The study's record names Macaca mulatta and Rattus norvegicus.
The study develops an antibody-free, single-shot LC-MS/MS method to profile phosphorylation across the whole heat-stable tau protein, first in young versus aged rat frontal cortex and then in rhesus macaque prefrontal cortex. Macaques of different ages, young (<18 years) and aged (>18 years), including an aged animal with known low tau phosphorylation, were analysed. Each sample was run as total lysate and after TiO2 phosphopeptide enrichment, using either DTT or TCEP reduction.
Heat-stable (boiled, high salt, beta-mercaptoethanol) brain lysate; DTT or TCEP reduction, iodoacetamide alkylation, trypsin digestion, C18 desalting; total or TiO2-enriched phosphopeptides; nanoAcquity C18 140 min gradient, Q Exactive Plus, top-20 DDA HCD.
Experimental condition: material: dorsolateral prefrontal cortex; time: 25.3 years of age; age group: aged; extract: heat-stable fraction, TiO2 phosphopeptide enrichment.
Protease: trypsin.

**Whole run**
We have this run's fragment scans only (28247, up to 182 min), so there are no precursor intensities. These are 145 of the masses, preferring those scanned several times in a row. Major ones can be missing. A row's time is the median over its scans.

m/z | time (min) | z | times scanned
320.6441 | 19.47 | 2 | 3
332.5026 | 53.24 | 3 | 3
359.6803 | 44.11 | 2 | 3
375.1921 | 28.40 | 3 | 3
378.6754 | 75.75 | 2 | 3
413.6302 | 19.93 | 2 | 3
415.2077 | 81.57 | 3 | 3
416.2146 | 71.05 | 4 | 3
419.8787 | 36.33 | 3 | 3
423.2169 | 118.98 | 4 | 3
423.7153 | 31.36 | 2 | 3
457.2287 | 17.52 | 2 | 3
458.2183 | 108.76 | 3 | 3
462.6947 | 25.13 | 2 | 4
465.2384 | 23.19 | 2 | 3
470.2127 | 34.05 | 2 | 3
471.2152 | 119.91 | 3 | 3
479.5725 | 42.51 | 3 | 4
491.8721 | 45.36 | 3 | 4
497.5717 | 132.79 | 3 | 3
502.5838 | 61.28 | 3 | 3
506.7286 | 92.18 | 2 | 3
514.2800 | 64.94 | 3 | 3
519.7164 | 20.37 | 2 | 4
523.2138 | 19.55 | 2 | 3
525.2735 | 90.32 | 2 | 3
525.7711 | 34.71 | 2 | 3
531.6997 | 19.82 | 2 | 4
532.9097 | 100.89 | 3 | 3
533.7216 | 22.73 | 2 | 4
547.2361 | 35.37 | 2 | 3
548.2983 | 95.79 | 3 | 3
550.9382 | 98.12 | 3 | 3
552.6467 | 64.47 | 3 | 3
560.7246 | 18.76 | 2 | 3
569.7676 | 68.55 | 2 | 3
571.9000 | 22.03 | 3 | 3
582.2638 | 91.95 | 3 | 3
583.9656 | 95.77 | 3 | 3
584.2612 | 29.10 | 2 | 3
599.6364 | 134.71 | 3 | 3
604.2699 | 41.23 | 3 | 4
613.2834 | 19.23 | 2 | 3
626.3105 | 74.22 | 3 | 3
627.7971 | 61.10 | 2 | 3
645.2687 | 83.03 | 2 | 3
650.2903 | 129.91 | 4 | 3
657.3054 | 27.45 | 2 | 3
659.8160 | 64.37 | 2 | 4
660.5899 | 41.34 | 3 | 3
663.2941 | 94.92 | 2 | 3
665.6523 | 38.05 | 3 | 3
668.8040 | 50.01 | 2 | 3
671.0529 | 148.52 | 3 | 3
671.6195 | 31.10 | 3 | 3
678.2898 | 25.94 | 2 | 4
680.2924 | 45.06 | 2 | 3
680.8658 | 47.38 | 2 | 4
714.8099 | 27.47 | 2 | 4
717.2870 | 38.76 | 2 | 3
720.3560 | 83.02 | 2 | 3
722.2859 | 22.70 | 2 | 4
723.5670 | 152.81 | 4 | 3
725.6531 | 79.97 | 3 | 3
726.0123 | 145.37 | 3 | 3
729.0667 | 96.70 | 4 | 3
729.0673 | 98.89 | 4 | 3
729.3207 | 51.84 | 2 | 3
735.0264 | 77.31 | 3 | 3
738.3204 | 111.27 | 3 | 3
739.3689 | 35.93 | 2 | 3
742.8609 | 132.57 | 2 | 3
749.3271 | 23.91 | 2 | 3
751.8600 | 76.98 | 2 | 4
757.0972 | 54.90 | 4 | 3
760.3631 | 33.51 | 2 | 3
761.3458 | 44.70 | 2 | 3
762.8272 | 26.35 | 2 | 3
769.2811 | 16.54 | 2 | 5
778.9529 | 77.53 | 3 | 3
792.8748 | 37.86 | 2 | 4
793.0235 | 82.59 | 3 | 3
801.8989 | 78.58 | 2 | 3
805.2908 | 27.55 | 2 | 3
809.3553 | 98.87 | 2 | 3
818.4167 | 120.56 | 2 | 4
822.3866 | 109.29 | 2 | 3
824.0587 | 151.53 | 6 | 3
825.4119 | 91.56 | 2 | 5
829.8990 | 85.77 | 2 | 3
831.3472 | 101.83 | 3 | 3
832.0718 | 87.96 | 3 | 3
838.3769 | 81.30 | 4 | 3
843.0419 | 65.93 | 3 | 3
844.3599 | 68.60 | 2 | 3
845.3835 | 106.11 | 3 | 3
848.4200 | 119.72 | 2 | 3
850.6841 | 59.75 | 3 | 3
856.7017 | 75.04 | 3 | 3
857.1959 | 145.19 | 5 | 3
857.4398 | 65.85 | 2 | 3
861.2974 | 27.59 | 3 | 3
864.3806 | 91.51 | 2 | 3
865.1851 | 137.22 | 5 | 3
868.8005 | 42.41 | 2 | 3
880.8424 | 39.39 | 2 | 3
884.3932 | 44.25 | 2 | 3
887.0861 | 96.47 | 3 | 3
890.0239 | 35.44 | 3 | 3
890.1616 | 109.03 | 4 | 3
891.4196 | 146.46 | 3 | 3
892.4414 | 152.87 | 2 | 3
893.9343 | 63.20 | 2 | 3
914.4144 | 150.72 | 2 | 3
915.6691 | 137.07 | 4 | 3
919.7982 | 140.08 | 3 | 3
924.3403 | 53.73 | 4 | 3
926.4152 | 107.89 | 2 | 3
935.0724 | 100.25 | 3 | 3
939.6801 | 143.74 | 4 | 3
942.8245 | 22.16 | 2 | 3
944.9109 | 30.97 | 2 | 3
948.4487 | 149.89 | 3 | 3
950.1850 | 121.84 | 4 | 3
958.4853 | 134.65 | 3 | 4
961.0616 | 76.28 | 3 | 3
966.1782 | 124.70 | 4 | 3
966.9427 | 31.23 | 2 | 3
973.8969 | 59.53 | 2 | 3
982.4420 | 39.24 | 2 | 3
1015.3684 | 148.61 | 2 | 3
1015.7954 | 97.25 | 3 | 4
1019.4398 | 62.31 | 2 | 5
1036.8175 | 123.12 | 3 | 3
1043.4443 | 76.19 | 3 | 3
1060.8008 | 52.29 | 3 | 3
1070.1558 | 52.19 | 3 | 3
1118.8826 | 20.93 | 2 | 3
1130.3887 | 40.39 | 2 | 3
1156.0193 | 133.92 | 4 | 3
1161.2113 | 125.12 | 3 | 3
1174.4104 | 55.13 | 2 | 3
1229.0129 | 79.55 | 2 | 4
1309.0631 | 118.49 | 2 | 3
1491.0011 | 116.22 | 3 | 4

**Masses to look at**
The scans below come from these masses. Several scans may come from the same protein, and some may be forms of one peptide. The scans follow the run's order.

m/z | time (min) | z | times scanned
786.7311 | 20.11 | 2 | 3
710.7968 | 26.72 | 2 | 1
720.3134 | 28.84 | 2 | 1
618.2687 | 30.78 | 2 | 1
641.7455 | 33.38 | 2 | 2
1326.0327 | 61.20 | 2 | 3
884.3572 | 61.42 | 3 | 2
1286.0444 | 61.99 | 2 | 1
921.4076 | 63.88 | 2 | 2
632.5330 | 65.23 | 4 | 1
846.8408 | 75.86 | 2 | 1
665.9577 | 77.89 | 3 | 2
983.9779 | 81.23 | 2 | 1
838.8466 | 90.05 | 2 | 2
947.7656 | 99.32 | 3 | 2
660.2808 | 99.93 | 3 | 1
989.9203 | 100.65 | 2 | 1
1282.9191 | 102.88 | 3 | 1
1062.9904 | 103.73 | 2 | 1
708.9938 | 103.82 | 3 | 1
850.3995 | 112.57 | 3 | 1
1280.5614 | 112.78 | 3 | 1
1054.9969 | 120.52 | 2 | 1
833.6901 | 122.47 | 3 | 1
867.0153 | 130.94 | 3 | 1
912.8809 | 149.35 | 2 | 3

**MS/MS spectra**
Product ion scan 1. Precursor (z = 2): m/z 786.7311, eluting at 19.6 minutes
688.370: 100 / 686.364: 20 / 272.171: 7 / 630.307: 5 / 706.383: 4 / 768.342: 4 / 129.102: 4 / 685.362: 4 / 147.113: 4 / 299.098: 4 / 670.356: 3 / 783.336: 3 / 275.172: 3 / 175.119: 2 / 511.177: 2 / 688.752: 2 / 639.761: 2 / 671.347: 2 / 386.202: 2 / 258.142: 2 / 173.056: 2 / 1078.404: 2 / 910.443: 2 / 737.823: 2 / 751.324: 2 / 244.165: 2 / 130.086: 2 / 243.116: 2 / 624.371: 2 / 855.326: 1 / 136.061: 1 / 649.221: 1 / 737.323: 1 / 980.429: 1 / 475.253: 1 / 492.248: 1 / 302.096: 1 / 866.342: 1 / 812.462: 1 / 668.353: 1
Labelled peaks: y1 = 147.113 | y2 = 275.172 | y5 = 630.307 | y1-H2O = 129.102 | y1-NH3 = 130.086 | y2-NH3 = 258.142 | y3-H2O = 386.202 | y7-H3PO4 = 866.342 | y9-H3PO4 = 1078.404 | b4-H3PO4 = 299.098 | b6-H3PO4 = 511.177
Best match: GGDS[+79.9663]PDS[+79.9663]S[+79.9663]PEEQK
Assignment confidence: 0.85

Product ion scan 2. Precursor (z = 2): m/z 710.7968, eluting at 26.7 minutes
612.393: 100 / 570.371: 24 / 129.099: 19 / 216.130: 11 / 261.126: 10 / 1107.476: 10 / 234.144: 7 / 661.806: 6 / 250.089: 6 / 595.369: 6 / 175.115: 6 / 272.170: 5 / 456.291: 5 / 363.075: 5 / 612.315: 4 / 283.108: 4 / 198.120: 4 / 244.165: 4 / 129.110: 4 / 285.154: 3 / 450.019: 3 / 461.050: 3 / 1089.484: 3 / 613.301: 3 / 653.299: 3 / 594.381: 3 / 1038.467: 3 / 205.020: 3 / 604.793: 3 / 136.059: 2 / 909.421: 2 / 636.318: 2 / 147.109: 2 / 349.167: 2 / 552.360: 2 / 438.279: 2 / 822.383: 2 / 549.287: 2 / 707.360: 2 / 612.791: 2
Labelled peaks: y2 = 234.144 | y3 = 349.167 | y5 = 549.287 | y6 = 636.318 | y7 = 707.360 | y8 = 822.383 | y9 = 909.421 | y10 = 1038.467 | y2-H2O = 216.130 | y11-H2O = 1107.476 | b3-H3PO4 = 285.154 | b11-H3PO4 = 1089.484 | p-H3PO4(2+) = 661.806
Best match: S[+79.9663]KSESDASSLDSK
Assignment confidence: 0.50
Close rivals: SKS[+79.9663]ESDASSLDSK [0.45]
The fragments leave the site open.

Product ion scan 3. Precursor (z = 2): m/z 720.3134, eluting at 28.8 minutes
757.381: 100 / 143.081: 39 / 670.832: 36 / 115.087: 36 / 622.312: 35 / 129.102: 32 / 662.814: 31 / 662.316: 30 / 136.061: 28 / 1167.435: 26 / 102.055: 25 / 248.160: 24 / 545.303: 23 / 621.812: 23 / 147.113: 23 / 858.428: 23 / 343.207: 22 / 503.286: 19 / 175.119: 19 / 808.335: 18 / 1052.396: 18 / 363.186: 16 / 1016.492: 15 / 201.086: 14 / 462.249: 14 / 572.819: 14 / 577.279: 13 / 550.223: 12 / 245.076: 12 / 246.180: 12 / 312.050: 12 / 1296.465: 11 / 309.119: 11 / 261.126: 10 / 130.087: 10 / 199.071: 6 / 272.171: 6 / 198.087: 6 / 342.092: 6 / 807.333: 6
Labelled peaks: y1 = 175.119 | y3 = 343.207 | y5 = 545.303 | y7 = 757.381 | y8 = 858.428 | y10 = 1016.492 | b2-H3PO4 = 198.087
Best match: QS[+79.9663]QGTTPDTTPAR
Assignment confidence: 0.85
Close rivals: QSQGT[+79.9663]TPDTTPAR [0.10]
The fragments leave the site open.

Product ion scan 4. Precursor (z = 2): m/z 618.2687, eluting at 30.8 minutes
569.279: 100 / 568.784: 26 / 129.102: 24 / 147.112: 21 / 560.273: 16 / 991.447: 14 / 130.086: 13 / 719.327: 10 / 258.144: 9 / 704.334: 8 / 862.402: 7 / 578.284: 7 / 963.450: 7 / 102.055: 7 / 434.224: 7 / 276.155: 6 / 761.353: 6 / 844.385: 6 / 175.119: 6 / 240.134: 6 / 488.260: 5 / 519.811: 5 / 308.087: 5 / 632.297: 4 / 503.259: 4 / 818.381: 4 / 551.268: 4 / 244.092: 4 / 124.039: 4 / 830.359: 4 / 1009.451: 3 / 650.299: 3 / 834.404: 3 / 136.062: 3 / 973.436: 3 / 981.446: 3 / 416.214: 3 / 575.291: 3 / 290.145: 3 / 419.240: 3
Labelled peaks: y1 = 147.112 | y2 = 276.155 | y4 = 434.224 | y6 = 650.299 | b3 = 419.240 | y1-H2O = 129.102 | y1-NH3 = 130.086 | y2-H2O = 258.144 | y4-H2O = 416.214 | y7-H3PO4 = 719.327 | y8-H3PO4 = 818.381 | y9-H3PO4 = 981.446 | b4-H3PO4 = 488.260 | b5-H3PO4 = 575.291 | b6-H3PO4 = 704.334 | b7-H3PO4 = 761.353 | b8-H3PO4 = 862.402 | b9-H3PO4 = 991.447 | p-H3PO4(2+) = 569.279 | immonium E = 102.055
Best match: RYVS[+79.9663]SEGTEK
Assignment confidence: 0.95
Close rivals: RYVSS[+79.9663]EGTEK [0.05]
The fragments leave the site open.

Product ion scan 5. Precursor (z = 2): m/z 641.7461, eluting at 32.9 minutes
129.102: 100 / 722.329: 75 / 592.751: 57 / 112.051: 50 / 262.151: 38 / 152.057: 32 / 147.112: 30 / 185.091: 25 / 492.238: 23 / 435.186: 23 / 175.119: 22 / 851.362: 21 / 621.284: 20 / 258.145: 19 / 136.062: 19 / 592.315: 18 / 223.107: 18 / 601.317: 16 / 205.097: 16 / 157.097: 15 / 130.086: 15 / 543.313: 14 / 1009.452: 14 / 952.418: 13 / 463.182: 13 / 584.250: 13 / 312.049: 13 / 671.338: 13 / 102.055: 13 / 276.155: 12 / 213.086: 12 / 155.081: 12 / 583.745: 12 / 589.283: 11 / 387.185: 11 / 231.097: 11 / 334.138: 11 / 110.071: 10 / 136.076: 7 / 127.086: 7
Labelled peaks: y1 = 175.119 | y2 = 262.151 | y4 = 492.238 | y5 = 621.284 | y6 = 722.329 | y7 = 851.362 | y8 = 952.418 | b3-H3PO4 = 334.138 | b4-H3PO4 = 463.182 | p-H3PO4(2+) = 592.751 | immonium E = 102.055 | immonium Y = 136.076
Best match: S[+79.9663]YTETETESR
Assignment confidence: 0.98

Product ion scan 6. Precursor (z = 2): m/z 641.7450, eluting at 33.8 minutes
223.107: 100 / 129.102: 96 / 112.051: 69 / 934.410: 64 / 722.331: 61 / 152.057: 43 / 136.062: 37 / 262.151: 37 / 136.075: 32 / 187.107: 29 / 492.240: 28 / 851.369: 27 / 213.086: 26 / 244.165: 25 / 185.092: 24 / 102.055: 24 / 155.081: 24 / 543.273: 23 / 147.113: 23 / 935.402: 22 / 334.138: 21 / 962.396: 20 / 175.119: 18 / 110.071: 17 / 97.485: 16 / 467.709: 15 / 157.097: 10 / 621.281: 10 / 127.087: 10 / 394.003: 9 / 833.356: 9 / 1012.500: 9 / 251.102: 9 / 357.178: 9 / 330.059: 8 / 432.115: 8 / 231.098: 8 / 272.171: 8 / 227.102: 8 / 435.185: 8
Same precursor as scan 5. A modification may sit on another residue here, which would move the fragments between the two sites. Recurring here: that scan's y1, y2, y4, y5, y6 and y7.
Labelled peaks: y1 = 175.119 | y2 = 262.151 | y4 = 492.240 | y5 = 621.281 | y6 = 722.331 | y7 = 851.369 | b2 = 251.102 | b3 = 432.115 | y7-H2O = 833.356 | y8-H3PO4 = 934.410 | y8-H3PO4(2+) = 467.709 | b3-H3PO4 = 334.138 | a2 = 223.107 | internal ET-H2O = 213.086 | internal ET = 231.098 | immonium E = 102.055 | immonium Y = 136.075
Best match: SYT[+79.9663]ETETESR
Assignment confidence: 0.99

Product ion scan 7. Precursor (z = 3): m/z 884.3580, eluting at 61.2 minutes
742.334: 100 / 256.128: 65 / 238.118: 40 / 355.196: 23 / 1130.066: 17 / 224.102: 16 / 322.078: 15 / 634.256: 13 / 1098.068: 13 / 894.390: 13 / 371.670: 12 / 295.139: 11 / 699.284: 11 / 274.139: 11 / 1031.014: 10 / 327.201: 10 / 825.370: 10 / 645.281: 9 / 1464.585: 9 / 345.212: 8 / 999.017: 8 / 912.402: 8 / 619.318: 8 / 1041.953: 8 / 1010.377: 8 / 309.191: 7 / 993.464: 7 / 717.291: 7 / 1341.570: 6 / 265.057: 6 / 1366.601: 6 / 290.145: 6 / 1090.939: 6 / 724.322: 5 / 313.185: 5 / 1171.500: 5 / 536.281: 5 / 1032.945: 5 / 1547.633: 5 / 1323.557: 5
Labelled peaks: y2 = 290.145 | y5 = 645.281 | y6 = 742.334 | y6(2+) = 371.670 | y8 = 1010.377 | y12 = 1464.585 | b3 = 274.139 | y6-H2O = 724.322 | y7-H3PO4 = 825.370 | y8-H3PO4 = 912.402 | y12-H3PO4 = 1366.601 | y13-H3PO4 = 1547.633 | y19-H3PO4(2+) = 1090.939 | b3-H2O = 256.128 | b4-H2O = 355.196 | b12-NH3(2+) = 634.256 | internal S[+79.9663]P = 265.057 | internal PSK = 313.185 | internal PGS[+79.9663] = 322.078
Best match: ATTVPGS[+79.9663]PSKT[+79.9663]PEEVST[+79.9663]PPEEDR
Assignment confidence: 0.40
Close rivals: ATTVPGS[+79.9663]PS[+79.9663]KTPEEVST[+79.9663]PPEEDR [0.20]; ATTVPGS[+79.9663]PSKT[+79.9663]PEEVS[+79.9663]TPPEEDR [0.10]; ATTVPGSPS[+79.9663]KT[+79.9663]PEEVST[+79.9663]PPEEDR [0.10]
The fragments leave the site open.

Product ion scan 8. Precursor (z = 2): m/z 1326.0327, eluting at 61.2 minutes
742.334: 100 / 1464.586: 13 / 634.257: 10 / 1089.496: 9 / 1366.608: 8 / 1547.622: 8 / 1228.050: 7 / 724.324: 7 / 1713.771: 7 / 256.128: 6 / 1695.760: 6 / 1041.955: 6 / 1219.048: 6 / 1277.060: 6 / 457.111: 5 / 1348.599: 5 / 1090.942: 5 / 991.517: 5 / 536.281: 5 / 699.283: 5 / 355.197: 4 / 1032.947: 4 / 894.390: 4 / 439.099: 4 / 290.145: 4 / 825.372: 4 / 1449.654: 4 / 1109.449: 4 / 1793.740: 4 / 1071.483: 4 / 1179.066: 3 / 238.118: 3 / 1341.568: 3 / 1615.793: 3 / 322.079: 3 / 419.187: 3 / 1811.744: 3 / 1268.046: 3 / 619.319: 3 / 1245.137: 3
Labelled peaks: y2 = 290.145 | y3 = 419.187 | y6 = 742.334 | y9 = 1109.449 | y12 = 1464.586 | y6-H2O = 724.324 | y7-H3PO4 = 825.372 | y12-H3PO4 = 1366.608 | y13-H3PO4 = 1547.622 | y19-H3PO4(2+) = 1090.942 | b3-H2O = 256.128 | b4-H2O = 355.197 | b11-H3PO4 = 1089.496 | b12-NH3(2+) = 634.257 | b17-H3PO4 = 1811.744 | internal PGS[+79.9663] = 322.079
Best match: ATTVPGS[+79.9663]PSKT[+79.9663]PEEVST[+79.9663]PPEEDR
Assignment confidence: 0.50
Close rivals: ATTVPGSPS[+79.9663]KT[+79.9663]PEEVST[+79.9663]PPEEDR [0.15]
The fragments leave the site open.

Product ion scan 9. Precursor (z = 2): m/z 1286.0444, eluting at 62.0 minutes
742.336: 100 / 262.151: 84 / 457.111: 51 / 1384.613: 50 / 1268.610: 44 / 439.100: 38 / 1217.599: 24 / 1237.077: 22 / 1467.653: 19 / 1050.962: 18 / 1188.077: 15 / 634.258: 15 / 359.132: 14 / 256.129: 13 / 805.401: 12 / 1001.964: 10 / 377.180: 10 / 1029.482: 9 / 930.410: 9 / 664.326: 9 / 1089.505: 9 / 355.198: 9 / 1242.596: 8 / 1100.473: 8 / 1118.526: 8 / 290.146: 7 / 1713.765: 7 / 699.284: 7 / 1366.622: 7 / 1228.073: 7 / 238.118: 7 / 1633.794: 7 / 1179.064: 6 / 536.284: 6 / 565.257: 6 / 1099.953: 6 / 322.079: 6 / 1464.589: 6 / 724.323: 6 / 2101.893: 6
Labelled peaks: y2 = 290.146 | y6 = 742.336 | y8 = 930.410 | y9 = 1029.482 | y12 = 1384.613 | y19(2+) = 1099.953 | y6-H2O = 724.323 | y12-H2O = 1366.622 | y13-H3PO4 = 1467.653 | y19-H3PO4(2+) = 1050.962 | y20-H3PO4(2+) = 1100.473 | b3-H2O = 256.129 | b4-H2O = 355.198 | b11-H3PO4 = 1089.505 | b12-NH3(2+) = 634.258 | p-H3PO4(2+) = 1237.077 | internal PGS[+79.9663] = 322.079
Best match: ATTVPGS[+79.9663]PSKT[+79.9663]PEEVSTPPEEDR
Assignment confidence: 0.45
Close rivals: ATTVPGSPS[+79.9663]KT[+79.9663]PEEVSTPPEEDR [0.40]
The fragments leave the site open.

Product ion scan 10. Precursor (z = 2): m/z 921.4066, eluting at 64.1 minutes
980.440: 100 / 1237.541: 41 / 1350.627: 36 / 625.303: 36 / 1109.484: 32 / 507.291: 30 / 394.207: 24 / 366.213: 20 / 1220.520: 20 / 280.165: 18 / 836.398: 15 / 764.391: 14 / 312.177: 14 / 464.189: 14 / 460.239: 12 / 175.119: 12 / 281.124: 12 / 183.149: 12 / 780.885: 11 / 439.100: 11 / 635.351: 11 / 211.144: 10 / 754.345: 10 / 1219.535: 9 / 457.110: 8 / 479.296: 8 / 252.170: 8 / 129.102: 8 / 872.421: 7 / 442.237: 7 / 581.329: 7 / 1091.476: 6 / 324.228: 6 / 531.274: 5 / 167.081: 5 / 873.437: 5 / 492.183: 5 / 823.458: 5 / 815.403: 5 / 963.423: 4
Labelled peaks: y1 = 175.119 | y2 = 312.177 | y5 = 625.303 | y6 = 754.345 | y8 = 980.440 | y9 = 1109.484 | y10 = 1237.541 | y11 = 1350.627 | y13(2+) = 780.885 | b5 = 492.183 | y8-NH3 = 963.423 | y9-H2O = 1091.476 | y10-H2O = 1219.535 | y10-NH3 = 1220.520 | b4-H3PO4 = 281.124 | b5-H3PO4 = 394.207 | b6-H3PO4 = 507.291 | b7-H3PO4 = 635.351 | b8-H3PO4 = 764.391 | a5 = 464.189 | p-H3PO4(2+) = 872.421 | internal PI-CO = 183.149 | internal PI = 211.144 | internal PII = 324.228 | internal PIIQE = 581.329
Best match: GGS[+79.9663]PIIQEPEEPSEHR
Assignment confidence: 0.99

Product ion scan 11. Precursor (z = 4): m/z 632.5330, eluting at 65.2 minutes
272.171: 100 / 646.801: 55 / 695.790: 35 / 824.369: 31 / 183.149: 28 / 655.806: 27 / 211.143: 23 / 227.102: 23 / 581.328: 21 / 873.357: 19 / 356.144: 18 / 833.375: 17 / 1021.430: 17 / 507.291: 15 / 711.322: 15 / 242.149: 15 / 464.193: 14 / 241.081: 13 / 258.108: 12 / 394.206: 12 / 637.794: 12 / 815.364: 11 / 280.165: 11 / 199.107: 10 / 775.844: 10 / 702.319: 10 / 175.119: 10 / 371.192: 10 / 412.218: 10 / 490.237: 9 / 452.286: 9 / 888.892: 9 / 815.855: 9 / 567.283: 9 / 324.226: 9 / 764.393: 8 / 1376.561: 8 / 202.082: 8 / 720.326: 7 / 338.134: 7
Labelled peaks: y1 = 175.119 | y2 = 272.171 | y11(2+) = 695.790 | y11(3+) = 464.193 | y14(2+) = 873.357 | b3 = 202.082 | b5 = 412.218 | y8-H3PO4(2+) = 490.237 | y11-H3PO4(2+) = 646.801 | y12-H3PO4(2+) = 711.322 | y13-H3PO4(2+) = 775.844 | y14-H3PO4(2+) = 824.369 | y15-H3PO4(2+) = 888.892 | b5-H2O = 394.206 | b6-H2O = 507.291 | b8-H2O = 764.393 | internal PI-CO = 183.149 | internal EP-CO = 199.107 | internal PI = 211.143 | internal EP = 227.102 | internal IQ = 242.149 | internal QE = 258.108 | internal PII = 324.226 | internal EPE-H2O = 338.134 | internal EPE = 356.144 | internal IQE = 371.192 | internal PIIQ = 452.286 | internal PIIQE = 581.328
Best match: GGSPIIQEPEEPSEHREESS[+79.9663]PR
Assignment confidence: 0.80
Close rivals: GGSPIIQEPEEPSEHREES[+79.9663]SPR [0.10]
The fragments leave the site open.

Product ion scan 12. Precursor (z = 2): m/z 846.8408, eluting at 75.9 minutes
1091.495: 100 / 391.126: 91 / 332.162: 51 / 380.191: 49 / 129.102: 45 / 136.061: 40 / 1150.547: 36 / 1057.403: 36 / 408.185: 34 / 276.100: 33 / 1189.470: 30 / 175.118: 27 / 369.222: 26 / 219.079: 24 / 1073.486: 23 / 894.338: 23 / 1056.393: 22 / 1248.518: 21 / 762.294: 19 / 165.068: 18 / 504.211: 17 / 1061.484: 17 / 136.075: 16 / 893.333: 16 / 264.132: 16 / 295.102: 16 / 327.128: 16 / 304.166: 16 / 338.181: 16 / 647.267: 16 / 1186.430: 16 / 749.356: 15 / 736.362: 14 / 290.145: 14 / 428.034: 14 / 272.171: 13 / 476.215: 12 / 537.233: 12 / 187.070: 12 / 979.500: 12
Labelled peaks: y1 = 175.118 | y2 = 338.181 | y9 = 1189.470 | b2 = 276.100 | b3 = 391.126 | b4 = 504.211 | y6-H3PO4 = 736.362 | y9-H3PO4 = 1091.495 | b3-CH4SO = 327.128 | a4 = 476.215 | immonium Y = 136.075
Best match: M[+15.9949]QDLPEES[+79.9663]SLEYR
Assignment confidence: 0.55
Close rivals: M[+15.9949]QDLPEESS[+79.9663]LEYR [0.35]
The fragments leave the site open.

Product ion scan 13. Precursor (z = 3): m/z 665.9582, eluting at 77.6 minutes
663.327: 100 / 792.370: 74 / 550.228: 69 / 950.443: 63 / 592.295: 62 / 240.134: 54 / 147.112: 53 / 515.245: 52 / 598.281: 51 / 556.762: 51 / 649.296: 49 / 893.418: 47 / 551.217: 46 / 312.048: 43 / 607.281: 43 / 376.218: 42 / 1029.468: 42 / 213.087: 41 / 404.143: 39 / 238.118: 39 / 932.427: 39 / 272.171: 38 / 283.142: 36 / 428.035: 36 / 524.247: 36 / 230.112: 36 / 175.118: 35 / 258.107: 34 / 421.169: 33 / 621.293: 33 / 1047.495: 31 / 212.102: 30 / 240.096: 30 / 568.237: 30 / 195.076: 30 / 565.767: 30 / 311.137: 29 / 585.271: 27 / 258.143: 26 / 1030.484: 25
Labelled peaks: y1 = 147.112 | y3 = 376.218 | y5 = 592.295 | y6 = 663.327 | y7 = 792.370 | y8 = 893.418 | y9 = 950.443 | y10 = 1047.495 | y10(2+) = 524.247 | b2 = 258.107 | b3 = 421.169 | b4 = 568.237 | y2-NH3 = 258.143 | y9-H2O = 932.427 | y10-H2O(2+) = 515.245 | y11-H3PO4(2+) = 565.767 | b2-H2O = 240.096 | b3-NH3 = 404.143 | b4-H2O = 550.228 | b5-H2O = 649.296 | a2 = 230.112 | internal YF-CO = 283.142 | internal YF = 311.137
Best match: QEYFVTT[+79.9663]PGTEASETQK
Assignment confidence: 0.98

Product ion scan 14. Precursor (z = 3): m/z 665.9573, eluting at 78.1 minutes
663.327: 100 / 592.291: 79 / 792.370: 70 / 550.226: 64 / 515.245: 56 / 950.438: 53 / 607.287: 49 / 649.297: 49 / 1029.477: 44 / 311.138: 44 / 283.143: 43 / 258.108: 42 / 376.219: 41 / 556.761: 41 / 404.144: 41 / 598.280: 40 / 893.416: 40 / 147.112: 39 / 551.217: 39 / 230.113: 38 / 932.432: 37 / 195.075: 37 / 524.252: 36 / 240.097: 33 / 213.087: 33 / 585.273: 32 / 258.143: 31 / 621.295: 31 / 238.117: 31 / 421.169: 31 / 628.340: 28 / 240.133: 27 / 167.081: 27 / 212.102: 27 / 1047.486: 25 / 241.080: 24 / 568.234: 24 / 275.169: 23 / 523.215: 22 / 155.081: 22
Same precursor as scan 13. Recurring here: scan 13's y3, y5, y6, y7, y8, y9, y10 and y10(2+).
Labelled peaks: y1 = 147.112 | y2 = 275.169 | y3 = 376.219 | y5 = 592.291 | y6 = 663.327 | y7 = 792.370 | y8 = 893.416 | y9 = 950.438 | y10 = 1047.486 | y10(2+) = 524.252 | b2 = 258.108 | b3 = 421.169 | b4 = 568.234 | y2-NH3 = 258.143 | y9-H2O = 932.432 | y10-H2O = 1029.477 | y10-H2O(2+) = 515.245 | b2-H2O = 240.097 | b2-NH3 = 241.080 | b3-NH3 = 404.144 | b4-H2O = 550.226 | b4-NH3 = 551.217 | b5-H2O = 649.297 | a2 = 230.113 | internal PG = 155.081 | internal YF-CO = 283.143 | internal YF = 311.138
Best match: QEYFVTT[+79.9663]PGTEASETQK
Assignment confidence: 0.80
Close rivals: QEYFVT[+79.9663]TPGTEASETQK [0.20]
The fragments leave the site open.

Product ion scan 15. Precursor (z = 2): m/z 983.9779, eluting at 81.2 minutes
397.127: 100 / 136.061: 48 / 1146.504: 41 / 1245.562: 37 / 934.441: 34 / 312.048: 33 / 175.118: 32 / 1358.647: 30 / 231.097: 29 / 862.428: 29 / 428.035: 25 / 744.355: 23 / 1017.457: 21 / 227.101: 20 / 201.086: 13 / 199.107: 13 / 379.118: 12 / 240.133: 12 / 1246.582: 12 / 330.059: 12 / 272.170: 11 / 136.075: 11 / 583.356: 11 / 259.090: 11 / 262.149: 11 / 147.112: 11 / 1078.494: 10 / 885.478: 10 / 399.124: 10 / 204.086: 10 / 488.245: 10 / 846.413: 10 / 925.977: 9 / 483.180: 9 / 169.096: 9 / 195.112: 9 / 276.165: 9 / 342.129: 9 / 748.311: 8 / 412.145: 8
Labelled peaks: y1 = 175.118 | y2 = 276.165 | y6 = 744.355 | y9 = 1017.457 | y10 = 1146.504 | y11 = 1245.562 | y12 = 1358.647
Best match: KTS[+79.9663]LVIVESADNQPETR
Assignment confidence: 0.55
Close rivals: KT[+79.9663]SLVIVESADNQPETR [0.35]
The fragments leave the site open.

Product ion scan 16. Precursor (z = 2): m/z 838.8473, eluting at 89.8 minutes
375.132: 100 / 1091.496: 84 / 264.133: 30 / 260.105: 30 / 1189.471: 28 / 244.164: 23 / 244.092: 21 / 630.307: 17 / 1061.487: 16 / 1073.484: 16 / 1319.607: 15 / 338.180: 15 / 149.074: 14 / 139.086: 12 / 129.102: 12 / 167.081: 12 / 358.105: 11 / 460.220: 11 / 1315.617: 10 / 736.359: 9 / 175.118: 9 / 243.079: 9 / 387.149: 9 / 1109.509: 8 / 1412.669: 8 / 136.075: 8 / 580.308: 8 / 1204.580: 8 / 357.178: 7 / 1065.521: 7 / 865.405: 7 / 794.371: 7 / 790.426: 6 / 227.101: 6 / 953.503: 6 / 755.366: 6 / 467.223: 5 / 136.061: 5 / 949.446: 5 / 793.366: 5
Labelled peaks: y1 = 175.118 | y2 = 338.180 | y3 = 467.223 | y4 = 580.308 | y9 = 1189.471 | b2 = 260.105 | b3 = 375.132 | y6-H3PO4 = 736.359 | y7-H3PO4 = 865.405 | y9-H3PO4 = 1091.496 | y10-H3PO4 = 1204.580 | y11-H3PO4 = 1319.607 | b2-NH3 = 243.079 | b3-NH3 = 358.105 | internal PE = 227.101 | internal QD = 244.092 | internal QDL = 357.178 | immonium Y = 136.075
Best match: MQDLPEES[+79.9663]SLEYR
Assignment confidence: 0.60
Close rivals: MQDLPEESS[+79.9663]LEYR [0.35]
The fragments leave the site open.

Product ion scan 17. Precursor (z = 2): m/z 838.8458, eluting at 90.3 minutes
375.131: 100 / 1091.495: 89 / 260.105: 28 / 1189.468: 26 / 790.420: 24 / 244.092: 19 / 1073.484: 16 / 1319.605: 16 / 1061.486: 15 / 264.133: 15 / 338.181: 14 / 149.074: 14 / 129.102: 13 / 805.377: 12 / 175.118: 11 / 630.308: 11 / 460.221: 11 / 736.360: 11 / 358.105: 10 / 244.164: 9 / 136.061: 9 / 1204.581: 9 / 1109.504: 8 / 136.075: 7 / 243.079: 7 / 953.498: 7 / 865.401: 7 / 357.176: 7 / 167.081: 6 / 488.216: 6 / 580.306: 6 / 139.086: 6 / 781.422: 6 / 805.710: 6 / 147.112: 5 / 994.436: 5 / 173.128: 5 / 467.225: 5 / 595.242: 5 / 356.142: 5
Labelled peaks: y1 = 175.118 | y2 = 338.181 | y3 = 467.225 | y4 = 580.306 | y9 = 1189.468 | y9(2+) = 595.242 | b2 = 260.105 | b3 = 375.131 | b4 = 488.216 | y6-H3PO4 = 736.360 | y7-H3PO4 = 865.401 | y8-H3PO4 = 994.436 | y9-H3PO4 = 1091.495 | y10-H3PO4 = 1204.581 | y11-H3PO4 = 1319.605 | b2-NH3 = 243.079 | b3-NH3 = 358.105 | a4 = 460.221 | internal QD = 244.092 | internal PEE = 356.142 | internal QDL = 357.176 | immonium Y = 136.075
Best match: MQDLPEES[+79.9663]SLEYR
Assignment confidence: 0.60
Close rivals: MQDLPEESS[+79.9663]LEYR [0.35]
The fragments leave the site open.

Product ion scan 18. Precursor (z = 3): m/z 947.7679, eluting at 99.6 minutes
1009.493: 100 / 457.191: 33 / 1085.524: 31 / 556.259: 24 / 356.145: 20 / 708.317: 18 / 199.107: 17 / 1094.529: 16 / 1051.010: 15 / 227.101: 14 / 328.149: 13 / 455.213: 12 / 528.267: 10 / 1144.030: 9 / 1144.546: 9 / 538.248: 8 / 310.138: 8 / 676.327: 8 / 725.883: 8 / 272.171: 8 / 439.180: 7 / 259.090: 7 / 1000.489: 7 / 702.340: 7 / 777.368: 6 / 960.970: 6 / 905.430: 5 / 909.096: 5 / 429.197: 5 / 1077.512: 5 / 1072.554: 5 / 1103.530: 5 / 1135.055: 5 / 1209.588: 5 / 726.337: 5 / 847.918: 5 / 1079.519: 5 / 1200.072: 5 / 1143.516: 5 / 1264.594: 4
Labelled peaks: y6 = 676.327 | y7 = 777.368 | y8 = 905.430 | y12(2+) = 725.883 | y14(2+) = 847.918 | y16(2+) = 960.970 | y17(2+) = 1009.493 | y19(2+) = 1143.516 | b2 = 199.107 | b3 = 328.149 | b4 = 457.191 | b5 = 556.259 | y18-H3PO4(2+) = 1051.010 | y19-H3PO4(2+) = 1094.529 | b3-H2O = 310.138 | b4-H2O = 439.180 | b5-H2O = 538.248 | a4 = 429.197 | a5 = 528.267 | internal PE = 227.101 | internal EE = 259.090 | internal PEE = 356.145 | internal PEEV = 455.213
Best match: TPEEVST[+79.9663]PPEEDRLYLQTPTSSER
Assignment confidence: 0.98

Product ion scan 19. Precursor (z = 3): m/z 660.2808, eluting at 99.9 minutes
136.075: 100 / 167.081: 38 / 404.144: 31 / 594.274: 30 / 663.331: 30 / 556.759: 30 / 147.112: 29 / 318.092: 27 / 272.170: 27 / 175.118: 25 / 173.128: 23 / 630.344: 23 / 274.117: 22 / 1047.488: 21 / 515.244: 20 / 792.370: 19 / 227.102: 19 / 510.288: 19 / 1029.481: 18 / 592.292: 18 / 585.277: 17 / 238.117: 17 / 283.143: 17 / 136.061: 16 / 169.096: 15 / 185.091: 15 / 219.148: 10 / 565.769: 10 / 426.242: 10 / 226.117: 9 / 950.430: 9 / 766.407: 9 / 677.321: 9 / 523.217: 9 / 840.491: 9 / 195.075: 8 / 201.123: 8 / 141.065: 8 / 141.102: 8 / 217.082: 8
Compared with scan 13, the neutral mass is about 17.03 Da lighter. Shared peaks include that scan's y1, y5, y6, y7, y9 and y10. Moved by the same mass: that scan's b3 to 404.144.
Labelled peaks: y1 = 147.112 | y5 = 592.292 | y6 = 663.331 | y7 = 792.370 | y9 = 950.430 | y10 = 1047.488 | b3 = 404.144 | y10-H2O = 1029.481 | y10-H2O(2+) = 515.244 | y11-H3PO4(2+) = 565.769 | immonium Y = 136.075
Best match: [-17.0265]-QEYFVTT[+79.9663]PGTEASETQK
Assignment confidence: 0.95

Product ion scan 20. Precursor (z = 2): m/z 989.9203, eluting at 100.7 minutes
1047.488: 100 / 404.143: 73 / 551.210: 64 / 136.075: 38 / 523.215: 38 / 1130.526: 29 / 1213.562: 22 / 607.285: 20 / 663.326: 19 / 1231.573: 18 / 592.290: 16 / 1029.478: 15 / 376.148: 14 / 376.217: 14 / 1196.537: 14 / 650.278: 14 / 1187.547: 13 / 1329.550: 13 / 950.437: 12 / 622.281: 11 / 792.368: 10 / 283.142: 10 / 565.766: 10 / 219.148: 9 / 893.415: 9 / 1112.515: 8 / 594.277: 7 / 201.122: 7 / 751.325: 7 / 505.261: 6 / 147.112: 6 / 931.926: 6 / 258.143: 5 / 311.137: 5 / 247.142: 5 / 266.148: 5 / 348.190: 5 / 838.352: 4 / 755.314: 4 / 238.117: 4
The same neutral mass as scan 19, at another charge. Shared peaks include scan 19's b3, y1, y5, y6, y7, y9 and y10.
Labelled peaks: y1 = 147.112 | y3 = 376.217 | y4 = 505.261 | y5 = 592.290 | y6 = 663.326 | y7 = 792.368 | y8 = 893.415 | y9 = 950.437 | y10 = 1047.488 | y12 = 1329.550 | b3 = 404.143 | b4 = 551.210 | b5 = 650.278 | b6 = 751.325 | y2-NH3 = 258.143 | y10-H2O = 1029.478 | y11-H3PO4 = 1130.526 | y11-H3PO4(2+) = 565.766 | y12-H3PO4 = 1231.573 | a3 = 376.148 | a4 = 523.215 | a5 = 622.281 | internal VT = 201.122 | internal FV-CO = 219.148 | internal FV = 247.142 | internal YF-CO = 283.142 | internal YF = 311.137 | internal FVT = 348.190 | immonium Y = 136.075
Best match: [-17.0265]-QEYFVTT[+79.9663]PGTEASETQK
Assignment confidence: 0.99

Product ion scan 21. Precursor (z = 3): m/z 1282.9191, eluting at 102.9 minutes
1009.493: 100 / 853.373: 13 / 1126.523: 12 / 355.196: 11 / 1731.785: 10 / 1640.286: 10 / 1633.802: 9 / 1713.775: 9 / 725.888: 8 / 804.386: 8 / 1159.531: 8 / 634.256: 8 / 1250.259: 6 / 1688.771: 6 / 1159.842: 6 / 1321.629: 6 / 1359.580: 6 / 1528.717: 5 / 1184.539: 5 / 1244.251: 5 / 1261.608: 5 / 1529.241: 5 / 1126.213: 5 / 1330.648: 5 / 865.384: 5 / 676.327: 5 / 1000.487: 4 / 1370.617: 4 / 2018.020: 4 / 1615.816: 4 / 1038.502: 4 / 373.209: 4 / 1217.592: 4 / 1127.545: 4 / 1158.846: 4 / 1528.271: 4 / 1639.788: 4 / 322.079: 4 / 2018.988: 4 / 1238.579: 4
Labelled peaks: y6 = 676.327 | y12(2+) = 725.888 | y17 = 2018.020 | y17(2+) = 1009.493 | y23(2+) = 1370.617 | y26(2+) = 1528.717 | b4 = 373.209 | y20-NH3(2+) = 1184.539 | y23-H3PO4(2+) = 1321.629 | y27-H3PO4(2+) = 1528.271 | y29-H3PO4(2+) = 1640.286 | y30-H3PO4(2+) = 1688.771 | b4-H2O = 355.196 | b17-H3PO4 = 1731.785 | p-H3PO4(3+) = 1250.259 | internal PGS[+79.9663] = 322.079 | internal PGS[+79.9663]PSK = 634.256
Best match: ATTVPGS[+79.9663]PSKTPEEVST[+79.9663]PPEEDRLYLQTPTSSER
Assignment confidence: 0.20
Close rivals: ATTVPGS[+79.9663]PSKT[+79.9663]PEEVSTPPEEDRLYLQTPTSSER [0.15]; ATTVPGS[+79.9663]PS[+79.9663]KTPEEVSTPPEEDRLYLQTPTSSER [0.10]
The fragments leave the site open.

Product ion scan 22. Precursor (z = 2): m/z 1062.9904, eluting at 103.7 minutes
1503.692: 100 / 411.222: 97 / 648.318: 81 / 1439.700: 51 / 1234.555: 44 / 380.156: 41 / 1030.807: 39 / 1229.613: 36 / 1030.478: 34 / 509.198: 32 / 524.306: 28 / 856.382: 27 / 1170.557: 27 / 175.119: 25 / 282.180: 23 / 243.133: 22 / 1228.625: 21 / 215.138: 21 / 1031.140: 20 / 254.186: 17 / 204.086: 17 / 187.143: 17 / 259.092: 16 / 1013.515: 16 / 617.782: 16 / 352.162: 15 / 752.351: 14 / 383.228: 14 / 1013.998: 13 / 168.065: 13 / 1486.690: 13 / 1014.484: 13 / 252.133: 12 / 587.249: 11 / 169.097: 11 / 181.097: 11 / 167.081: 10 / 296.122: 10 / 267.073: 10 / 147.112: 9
Labelled peaks: y1 = 147.112 | y6 = 648.318 | y11 = 1234.555 | y11(2+) = 617.782 | y14 = 1503.692 | y14(2+) = 752.351 | b2 = 267.073 | b3 = 380.156 | b4 = 509.198 | y11-CH4SO = 1170.557 | y14-CH4SO = 1439.700 | b2-H3PO4 = 169.097 | b3-H3PO4 = 282.180 | b4-H3PO4 = 411.222 | b5-H3PO4 = 524.306 | a3 = 352.162 | p-H3PO4(2+) = 1013.998 | internal IE-CO = 215.138 | internal IE = 243.133 | internal IPTA = 383.228 | internal PM[+15.9949]ENV = 587.249
Best match: S[+79.9663]VIEIPTAPM[+15.9949]ENVPSTESK
Assignment confidence: 0.90

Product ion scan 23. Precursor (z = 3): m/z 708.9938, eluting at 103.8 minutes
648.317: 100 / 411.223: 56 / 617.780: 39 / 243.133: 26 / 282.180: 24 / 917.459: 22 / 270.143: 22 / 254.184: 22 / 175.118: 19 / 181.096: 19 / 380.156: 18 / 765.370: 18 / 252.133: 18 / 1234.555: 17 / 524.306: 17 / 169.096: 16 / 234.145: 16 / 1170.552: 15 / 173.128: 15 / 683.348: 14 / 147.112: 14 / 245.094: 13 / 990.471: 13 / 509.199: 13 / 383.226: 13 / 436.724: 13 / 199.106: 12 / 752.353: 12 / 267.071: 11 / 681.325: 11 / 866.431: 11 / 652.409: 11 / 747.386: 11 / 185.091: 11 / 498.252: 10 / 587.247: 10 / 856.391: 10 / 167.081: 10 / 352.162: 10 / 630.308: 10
Same neutral mass as scan 22, at another charge and at about the same time. Shared peaks include scan 22's b2, b3, b4, y1, y6, y11, y11(2+) and y14(2+).
Labelled peaks: y1 = 147.112 | y2 = 234.145 | y6 = 648.317 | y7 = 747.386 | y9 = 990.471 | y11 = 1234.555 | y11(2+) = 617.780 | y14(2+) = 752.353 | b2 = 267.071 | b3 = 380.156 | b4 = 509.199 | y6-H2O = 630.308 | y11-CH4SO = 1170.552 | b2-H3PO4 = 169.096 | b3-H3PO4 = 282.180 | b4-H3PO4 = 411.223 | b5-H3PO4 = 524.306 | a3 = 352.162 | internal PS-H2O = 167.081 | internal PT-H2O = 181.096 | internal PS = 185.091 | internal PT = 199.106 | internal IE = 243.133 | internal PM[+15.9949] = 245.094 | internal PTA-H2O = 252.133 | internal PTA = 270.143 | internal IPTA = 383.226 | internal PM[+15.9949]ENV = 587.247
Best match: S[+79.9663]VIEIPTAPM[+15.9949]ENVPSTESK
Assignment confidence: 0.90

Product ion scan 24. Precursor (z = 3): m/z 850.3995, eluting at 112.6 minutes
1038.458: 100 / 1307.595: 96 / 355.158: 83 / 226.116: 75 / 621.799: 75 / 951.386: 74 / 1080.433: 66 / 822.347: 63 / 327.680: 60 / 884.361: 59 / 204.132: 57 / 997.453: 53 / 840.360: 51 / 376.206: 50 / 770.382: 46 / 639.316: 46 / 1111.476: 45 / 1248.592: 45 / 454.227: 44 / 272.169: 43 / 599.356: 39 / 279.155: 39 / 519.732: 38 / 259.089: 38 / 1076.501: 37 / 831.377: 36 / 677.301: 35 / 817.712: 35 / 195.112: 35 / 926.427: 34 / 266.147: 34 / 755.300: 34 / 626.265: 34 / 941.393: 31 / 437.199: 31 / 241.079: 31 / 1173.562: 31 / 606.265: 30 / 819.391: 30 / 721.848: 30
Labelled peaks: y4 = 454.227 | y6 = 626.265 | y8 = 884.361 | y10 = 1111.476 | y12 = 1307.595 | y15(2+) = 831.377 | b2 = 259.089 | y4-NH3 = 437.199 | b2-H2O = 241.079 | internal PQE = 355.158
Best match: EEITVQGMPQEPVNIEEGDGYSK
Assignment confidence: 0.90

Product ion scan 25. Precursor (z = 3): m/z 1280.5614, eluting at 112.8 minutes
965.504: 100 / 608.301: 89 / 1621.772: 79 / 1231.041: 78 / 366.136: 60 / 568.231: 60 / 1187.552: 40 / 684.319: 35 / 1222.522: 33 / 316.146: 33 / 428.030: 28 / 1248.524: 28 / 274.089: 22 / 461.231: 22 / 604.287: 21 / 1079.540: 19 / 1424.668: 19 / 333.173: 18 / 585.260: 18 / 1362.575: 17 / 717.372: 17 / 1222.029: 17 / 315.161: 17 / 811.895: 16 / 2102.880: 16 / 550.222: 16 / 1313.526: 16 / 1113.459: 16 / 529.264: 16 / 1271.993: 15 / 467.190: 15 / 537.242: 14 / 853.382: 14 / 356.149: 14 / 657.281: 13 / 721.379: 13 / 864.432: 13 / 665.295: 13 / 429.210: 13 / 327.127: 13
Labelled peaks: y3 = 333.173 | y4 = 461.231 | y5 = 608.301 | y6 = 721.379 | y8 = 965.504 | y9 = 1079.540 | y14 = 1621.772 | y3-H2O = 315.161 | y3-NH3 = 316.146 | b3-NH3 = 327.127 | b6-H3PO4 = 585.260 | b14-H3PO4 = 1424.668 | b16-H3PO4(2+) = 811.895 | internal PTSEQN = 657.281
Best match: QSQGTT[+79.9663]PDTTPARTPTEEGT[+79.9663]PTSEQNPFLFQEGK as its M+2 isotope
Assignment confidence: 0.15
Close rivals: QSQGTTPDTT[+79.9663]PARTPTEEGT[+79.9663]PTSEQNPFLFQEGK as its M+2 isotope [0.10]; QSQGTTPDTTPART[+79.9663]PTEEGT[+79.9663]PTSEQNPFLFQEGK as its M+2 isotope [0.05]; QSQGTT[+79.9663]PDTT[+79.9663]PARTPTEEGTPTSEQNPFLFQEGK as its M+2 isotope [0.05]
The fragments leave the site open.

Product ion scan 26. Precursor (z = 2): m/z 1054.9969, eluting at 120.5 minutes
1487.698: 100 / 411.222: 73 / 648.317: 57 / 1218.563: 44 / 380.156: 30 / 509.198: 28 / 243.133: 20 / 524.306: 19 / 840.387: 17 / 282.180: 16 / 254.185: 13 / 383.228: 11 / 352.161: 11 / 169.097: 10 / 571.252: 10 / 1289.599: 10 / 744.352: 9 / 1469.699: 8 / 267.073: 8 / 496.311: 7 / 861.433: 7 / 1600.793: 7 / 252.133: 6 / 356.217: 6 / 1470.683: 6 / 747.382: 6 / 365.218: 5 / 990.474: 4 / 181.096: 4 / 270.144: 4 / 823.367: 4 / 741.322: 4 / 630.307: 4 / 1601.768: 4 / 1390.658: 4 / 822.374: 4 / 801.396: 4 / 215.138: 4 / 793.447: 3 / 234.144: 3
Compared with scan 23, the neutral mass is about 15.98 Da lighter. Shared peaks include that scan's b2, b3, b4, y2, y6, y7 and y9. Moved by the same mass, divided by the ion's charge: that scan's y11 to 1218.563, y14(2+) to 744.352.
Labelled peaks: y2 = 234.144 | y6 = 648.317 | y7 = 747.382 | y8 = 861.433 | y9 = 990.474 | y11 = 1218.563 | y12 = 1289.599 | y13 = 1390.658 | y14 = 1487.698 | y14(2+) = 744.352 | y15 = 1600.793 | b2 = 267.073 | b3 = 380.156 | b4 = 509.198 | y6-H2O = 630.307 | y14-H2O = 1469.699 | y14-NH3 = 1470.683 | b2-H3PO4 = 169.097 | b3-H3PO4 = 282.180 | b4-H3PO4 = 411.222 | b5-H3PO4 = 524.306 | b8-H3PO4 = 793.447 | a3 = 352.161 | internal IE-CO = 215.138 | internal IE = 243.133 | internal PTA-H2O = 252.133 | internal PTA = 270.144 | internal IEI = 356.217 | internal IPTA = 383.228 | internal PMENV = 571.252
Best match: S[+79.9663]VIEIPTAPMENVPSTESK
Assignment confidence: 0.99

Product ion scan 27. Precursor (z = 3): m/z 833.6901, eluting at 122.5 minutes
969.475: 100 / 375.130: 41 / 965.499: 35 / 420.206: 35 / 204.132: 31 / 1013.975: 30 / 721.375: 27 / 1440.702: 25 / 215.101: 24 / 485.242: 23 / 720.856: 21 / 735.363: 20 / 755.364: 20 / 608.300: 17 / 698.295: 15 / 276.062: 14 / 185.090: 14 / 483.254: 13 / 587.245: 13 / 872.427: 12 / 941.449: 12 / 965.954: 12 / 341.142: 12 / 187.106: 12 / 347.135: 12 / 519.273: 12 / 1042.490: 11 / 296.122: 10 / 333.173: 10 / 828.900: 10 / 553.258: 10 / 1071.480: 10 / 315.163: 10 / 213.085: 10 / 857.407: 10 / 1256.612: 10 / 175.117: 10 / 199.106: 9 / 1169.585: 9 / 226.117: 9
Labelled peaks: y2 = 204.132 | y3 = 333.173 | y5 = 608.300 | y6 = 721.375 | y8 = 965.499 | y8(2+) = 483.254 | b2 = 199.106 | y2-NH3 = 187.106 | y3-H2O = 315.163 | b7-H3PO4 = 698.295
Best match: TPTEEGT[+79.9663]PTS[+79.9663]EQNPFLFQEGK as its M+2 isotope
Assignment confidence: 0.45
Close rivals: TPTEEGT[+79.9663]PT[+79.9663]SEQNPFLFQEGK as its M+2 isotope [0.15]; TPT[+79.9663]EEGTPTS[+79.9663]EQNPFLFQEGK as its M+2 isotope [0.10]; TPT[+79.9663]EEGTPT[+79.9663]SEQNPFLFQEGK as its M+2 isotope [0.05]
The fragments leave the site open.

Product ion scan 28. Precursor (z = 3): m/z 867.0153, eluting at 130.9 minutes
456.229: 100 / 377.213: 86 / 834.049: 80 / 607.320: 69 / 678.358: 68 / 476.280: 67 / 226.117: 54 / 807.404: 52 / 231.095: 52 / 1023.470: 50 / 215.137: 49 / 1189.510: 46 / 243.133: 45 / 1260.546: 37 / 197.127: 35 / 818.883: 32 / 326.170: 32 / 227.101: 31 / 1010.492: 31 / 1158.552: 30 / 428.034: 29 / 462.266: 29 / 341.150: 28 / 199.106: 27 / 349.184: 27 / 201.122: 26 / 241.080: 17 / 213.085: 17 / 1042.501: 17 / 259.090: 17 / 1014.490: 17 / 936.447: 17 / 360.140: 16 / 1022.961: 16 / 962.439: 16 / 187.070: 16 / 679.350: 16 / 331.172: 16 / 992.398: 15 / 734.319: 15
Labelled peaks: y3 = 377.213 | y4 = 476.280 | y5 = 607.320 | y6 = 678.358 | y7 = 807.404 | y8 = 936.447 | b2 = 243.133 | b9 = 1014.490 | y6-NH3(2+) = 331.172 | b3-H2O = 326.170 | a2 = 215.137 | internal TEE = 360.140
Best match: ELTEELGELEAS[+79.9663]S[+79.9663]DEEAMVTTR
Assignment confidence: 0.80

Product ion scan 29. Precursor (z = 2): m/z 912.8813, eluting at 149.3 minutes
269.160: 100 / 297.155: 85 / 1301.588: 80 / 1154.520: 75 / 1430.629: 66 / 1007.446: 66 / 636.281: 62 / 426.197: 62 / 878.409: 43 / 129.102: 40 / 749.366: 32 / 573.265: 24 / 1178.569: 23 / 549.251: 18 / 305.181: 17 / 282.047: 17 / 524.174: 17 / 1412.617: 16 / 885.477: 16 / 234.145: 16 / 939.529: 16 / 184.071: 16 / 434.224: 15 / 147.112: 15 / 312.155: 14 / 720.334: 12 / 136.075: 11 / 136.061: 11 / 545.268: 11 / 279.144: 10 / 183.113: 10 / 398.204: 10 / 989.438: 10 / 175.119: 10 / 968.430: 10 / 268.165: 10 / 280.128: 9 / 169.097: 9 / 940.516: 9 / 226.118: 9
Labelled peaks: y1 = 147.112 | y2 = 234.145 | y3 = 305.181 | y4 = 434.224 | y5 = 549.251 | y6 = 636.281 | y7 = 749.366 | y8 = 878.409 | y9 = 1007.446 | y10 = 1154.520 | y11 = 1301.588 | y12 = 1430.629 | b2 = 282.047 | b4 = 524.174 | y1-H2O = 129.102 | y9-H2O = 989.438 | y12-H2O = 1412.617 | b2-H3PO4 = 184.071 | b3-H3PO4 = 297.155 | b4-H3PO4 = 426.197 | b5-H3PO4 = 573.265 | b6-H3PO4 = 720.334
Best match: NS[+79.9663]IEFFEEISDEASK
Assignment confidence: 0.99

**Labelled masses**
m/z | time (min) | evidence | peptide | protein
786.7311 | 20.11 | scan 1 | GGDS[+79.9663]PDS[+79.9663]S[+79.9663]PEEQK | ANK2
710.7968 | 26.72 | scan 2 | S[+79.9663]KSESDASSLDSK (site uncertain) | ANK2
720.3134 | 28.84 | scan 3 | QS[+79.9663]QGTTPDTTPAR (site uncertain) | ANK2
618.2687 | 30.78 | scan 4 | RYVS[+79.9663]SEGTEK (site uncertain) | ANK2
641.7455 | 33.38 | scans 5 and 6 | SYT[+79.9663]ETETESR | ANK2
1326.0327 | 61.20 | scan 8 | ATTVPGS[+79.9663]PSKT[+79.9663]PEEVST[+79.9663]PPEEDR (uncertain) | ANK2, if the peptide is right
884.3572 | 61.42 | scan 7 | ATTVPGS[+79.9663]PSKT[+79.9663]PEEVST[+79.9663]PPEEDR (only a guess) | ANK2, if the peptide is right
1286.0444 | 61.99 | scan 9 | ATTVPGS[+79.9663]PSKT[+79.9663]PEEVSTPPEEDR (site uncertain) | ANK2
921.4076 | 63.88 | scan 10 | GGS[+79.9663]PIIQEPEEPSEHR | ANK2
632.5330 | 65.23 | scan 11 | GGSPIIQEPEEPSEHREESS[+79.9663]PR (site uncertain) | ANK2
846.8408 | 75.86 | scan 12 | M[+15.9949]QDLPEES[+79.9663]SLEYR (site uncertain) | ANK2
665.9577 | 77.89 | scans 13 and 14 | QEYFVTT[+79.9663]PGTEASETQK | ANK2
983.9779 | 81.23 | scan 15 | KTS[+79.9663]LVIVESADNQPETR (site uncertain) | ANK2
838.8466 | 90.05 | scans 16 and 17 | MQDLPEES[+79.9663]SLEYR (site uncertain) | ANK2
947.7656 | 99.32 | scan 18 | TPEEVST[+79.9663]PPEEDRLYLQTPTSSER | ANK2
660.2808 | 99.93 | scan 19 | [-17.0265]-QEYFVTT[+79.9663]PGTEASETQK | ANK2
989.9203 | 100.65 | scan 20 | [-17.0265]-QEYFVTT[+79.9663]PGTEASETQK | ANK2
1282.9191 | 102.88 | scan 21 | ATTVPGS[+79.9663]PSKTPEEVST[+79.9663]PPEEDRLYLQTPTSSER (only a guess) | ANK2, if the peptide is right
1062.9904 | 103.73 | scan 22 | S[+79.9663]VIEIPTAPM[+15.9949]ENVPSTESK | ANK2
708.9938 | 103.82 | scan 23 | S[+79.9663]VIEIPTAPM[+15.9949]ENVPSTESK | ANK2
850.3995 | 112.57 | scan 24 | EEITVQGMPQEPVNIEEGDGYSK | ANK2
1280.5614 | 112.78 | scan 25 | QSQGTT[+79.9663]PDTTPARTPTEEGT[+79.9663]PTSEQNPFLFQEGK as its M+2 isotope (only a guess) | ANK2, if the peptide is right
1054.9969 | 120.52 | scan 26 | S[+79.9663]VIEIPTAPMENVPSTESK | ANK2
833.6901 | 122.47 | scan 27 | TPTEEGT[+79.9663]PTS[+79.9663]EQNPFLFQEGK as its M+2 isotope (only a guess) | ANK2, if the peptide is right
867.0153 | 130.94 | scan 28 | ELTEELGELEAS[+79.9663]S[+79.9663]DEEAMVTTR (uncertain) | ANK2, if the peptide is right
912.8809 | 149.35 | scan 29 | NS[+79.9663]IEFFEEISDEASK | ANK2

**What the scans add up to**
- Scans 1, 2, 3, 4, 5, 6, 9, 10, 11, 12, 13, 14, 15, 16, 17, 18, 19, 20, 22, 23, 24, 26 and 29: 15 peptides of Ankyrin 2 (ANK2, F7H4E8). These scans cover residues 3070-3082, 3266-3297, 3384-3396, 3405-3414, 3469-3483, 3753-3855 and 3933-3965 of its 4045 residues. Scans 7, 8, 21, 25, 27 and 28 may belong here too.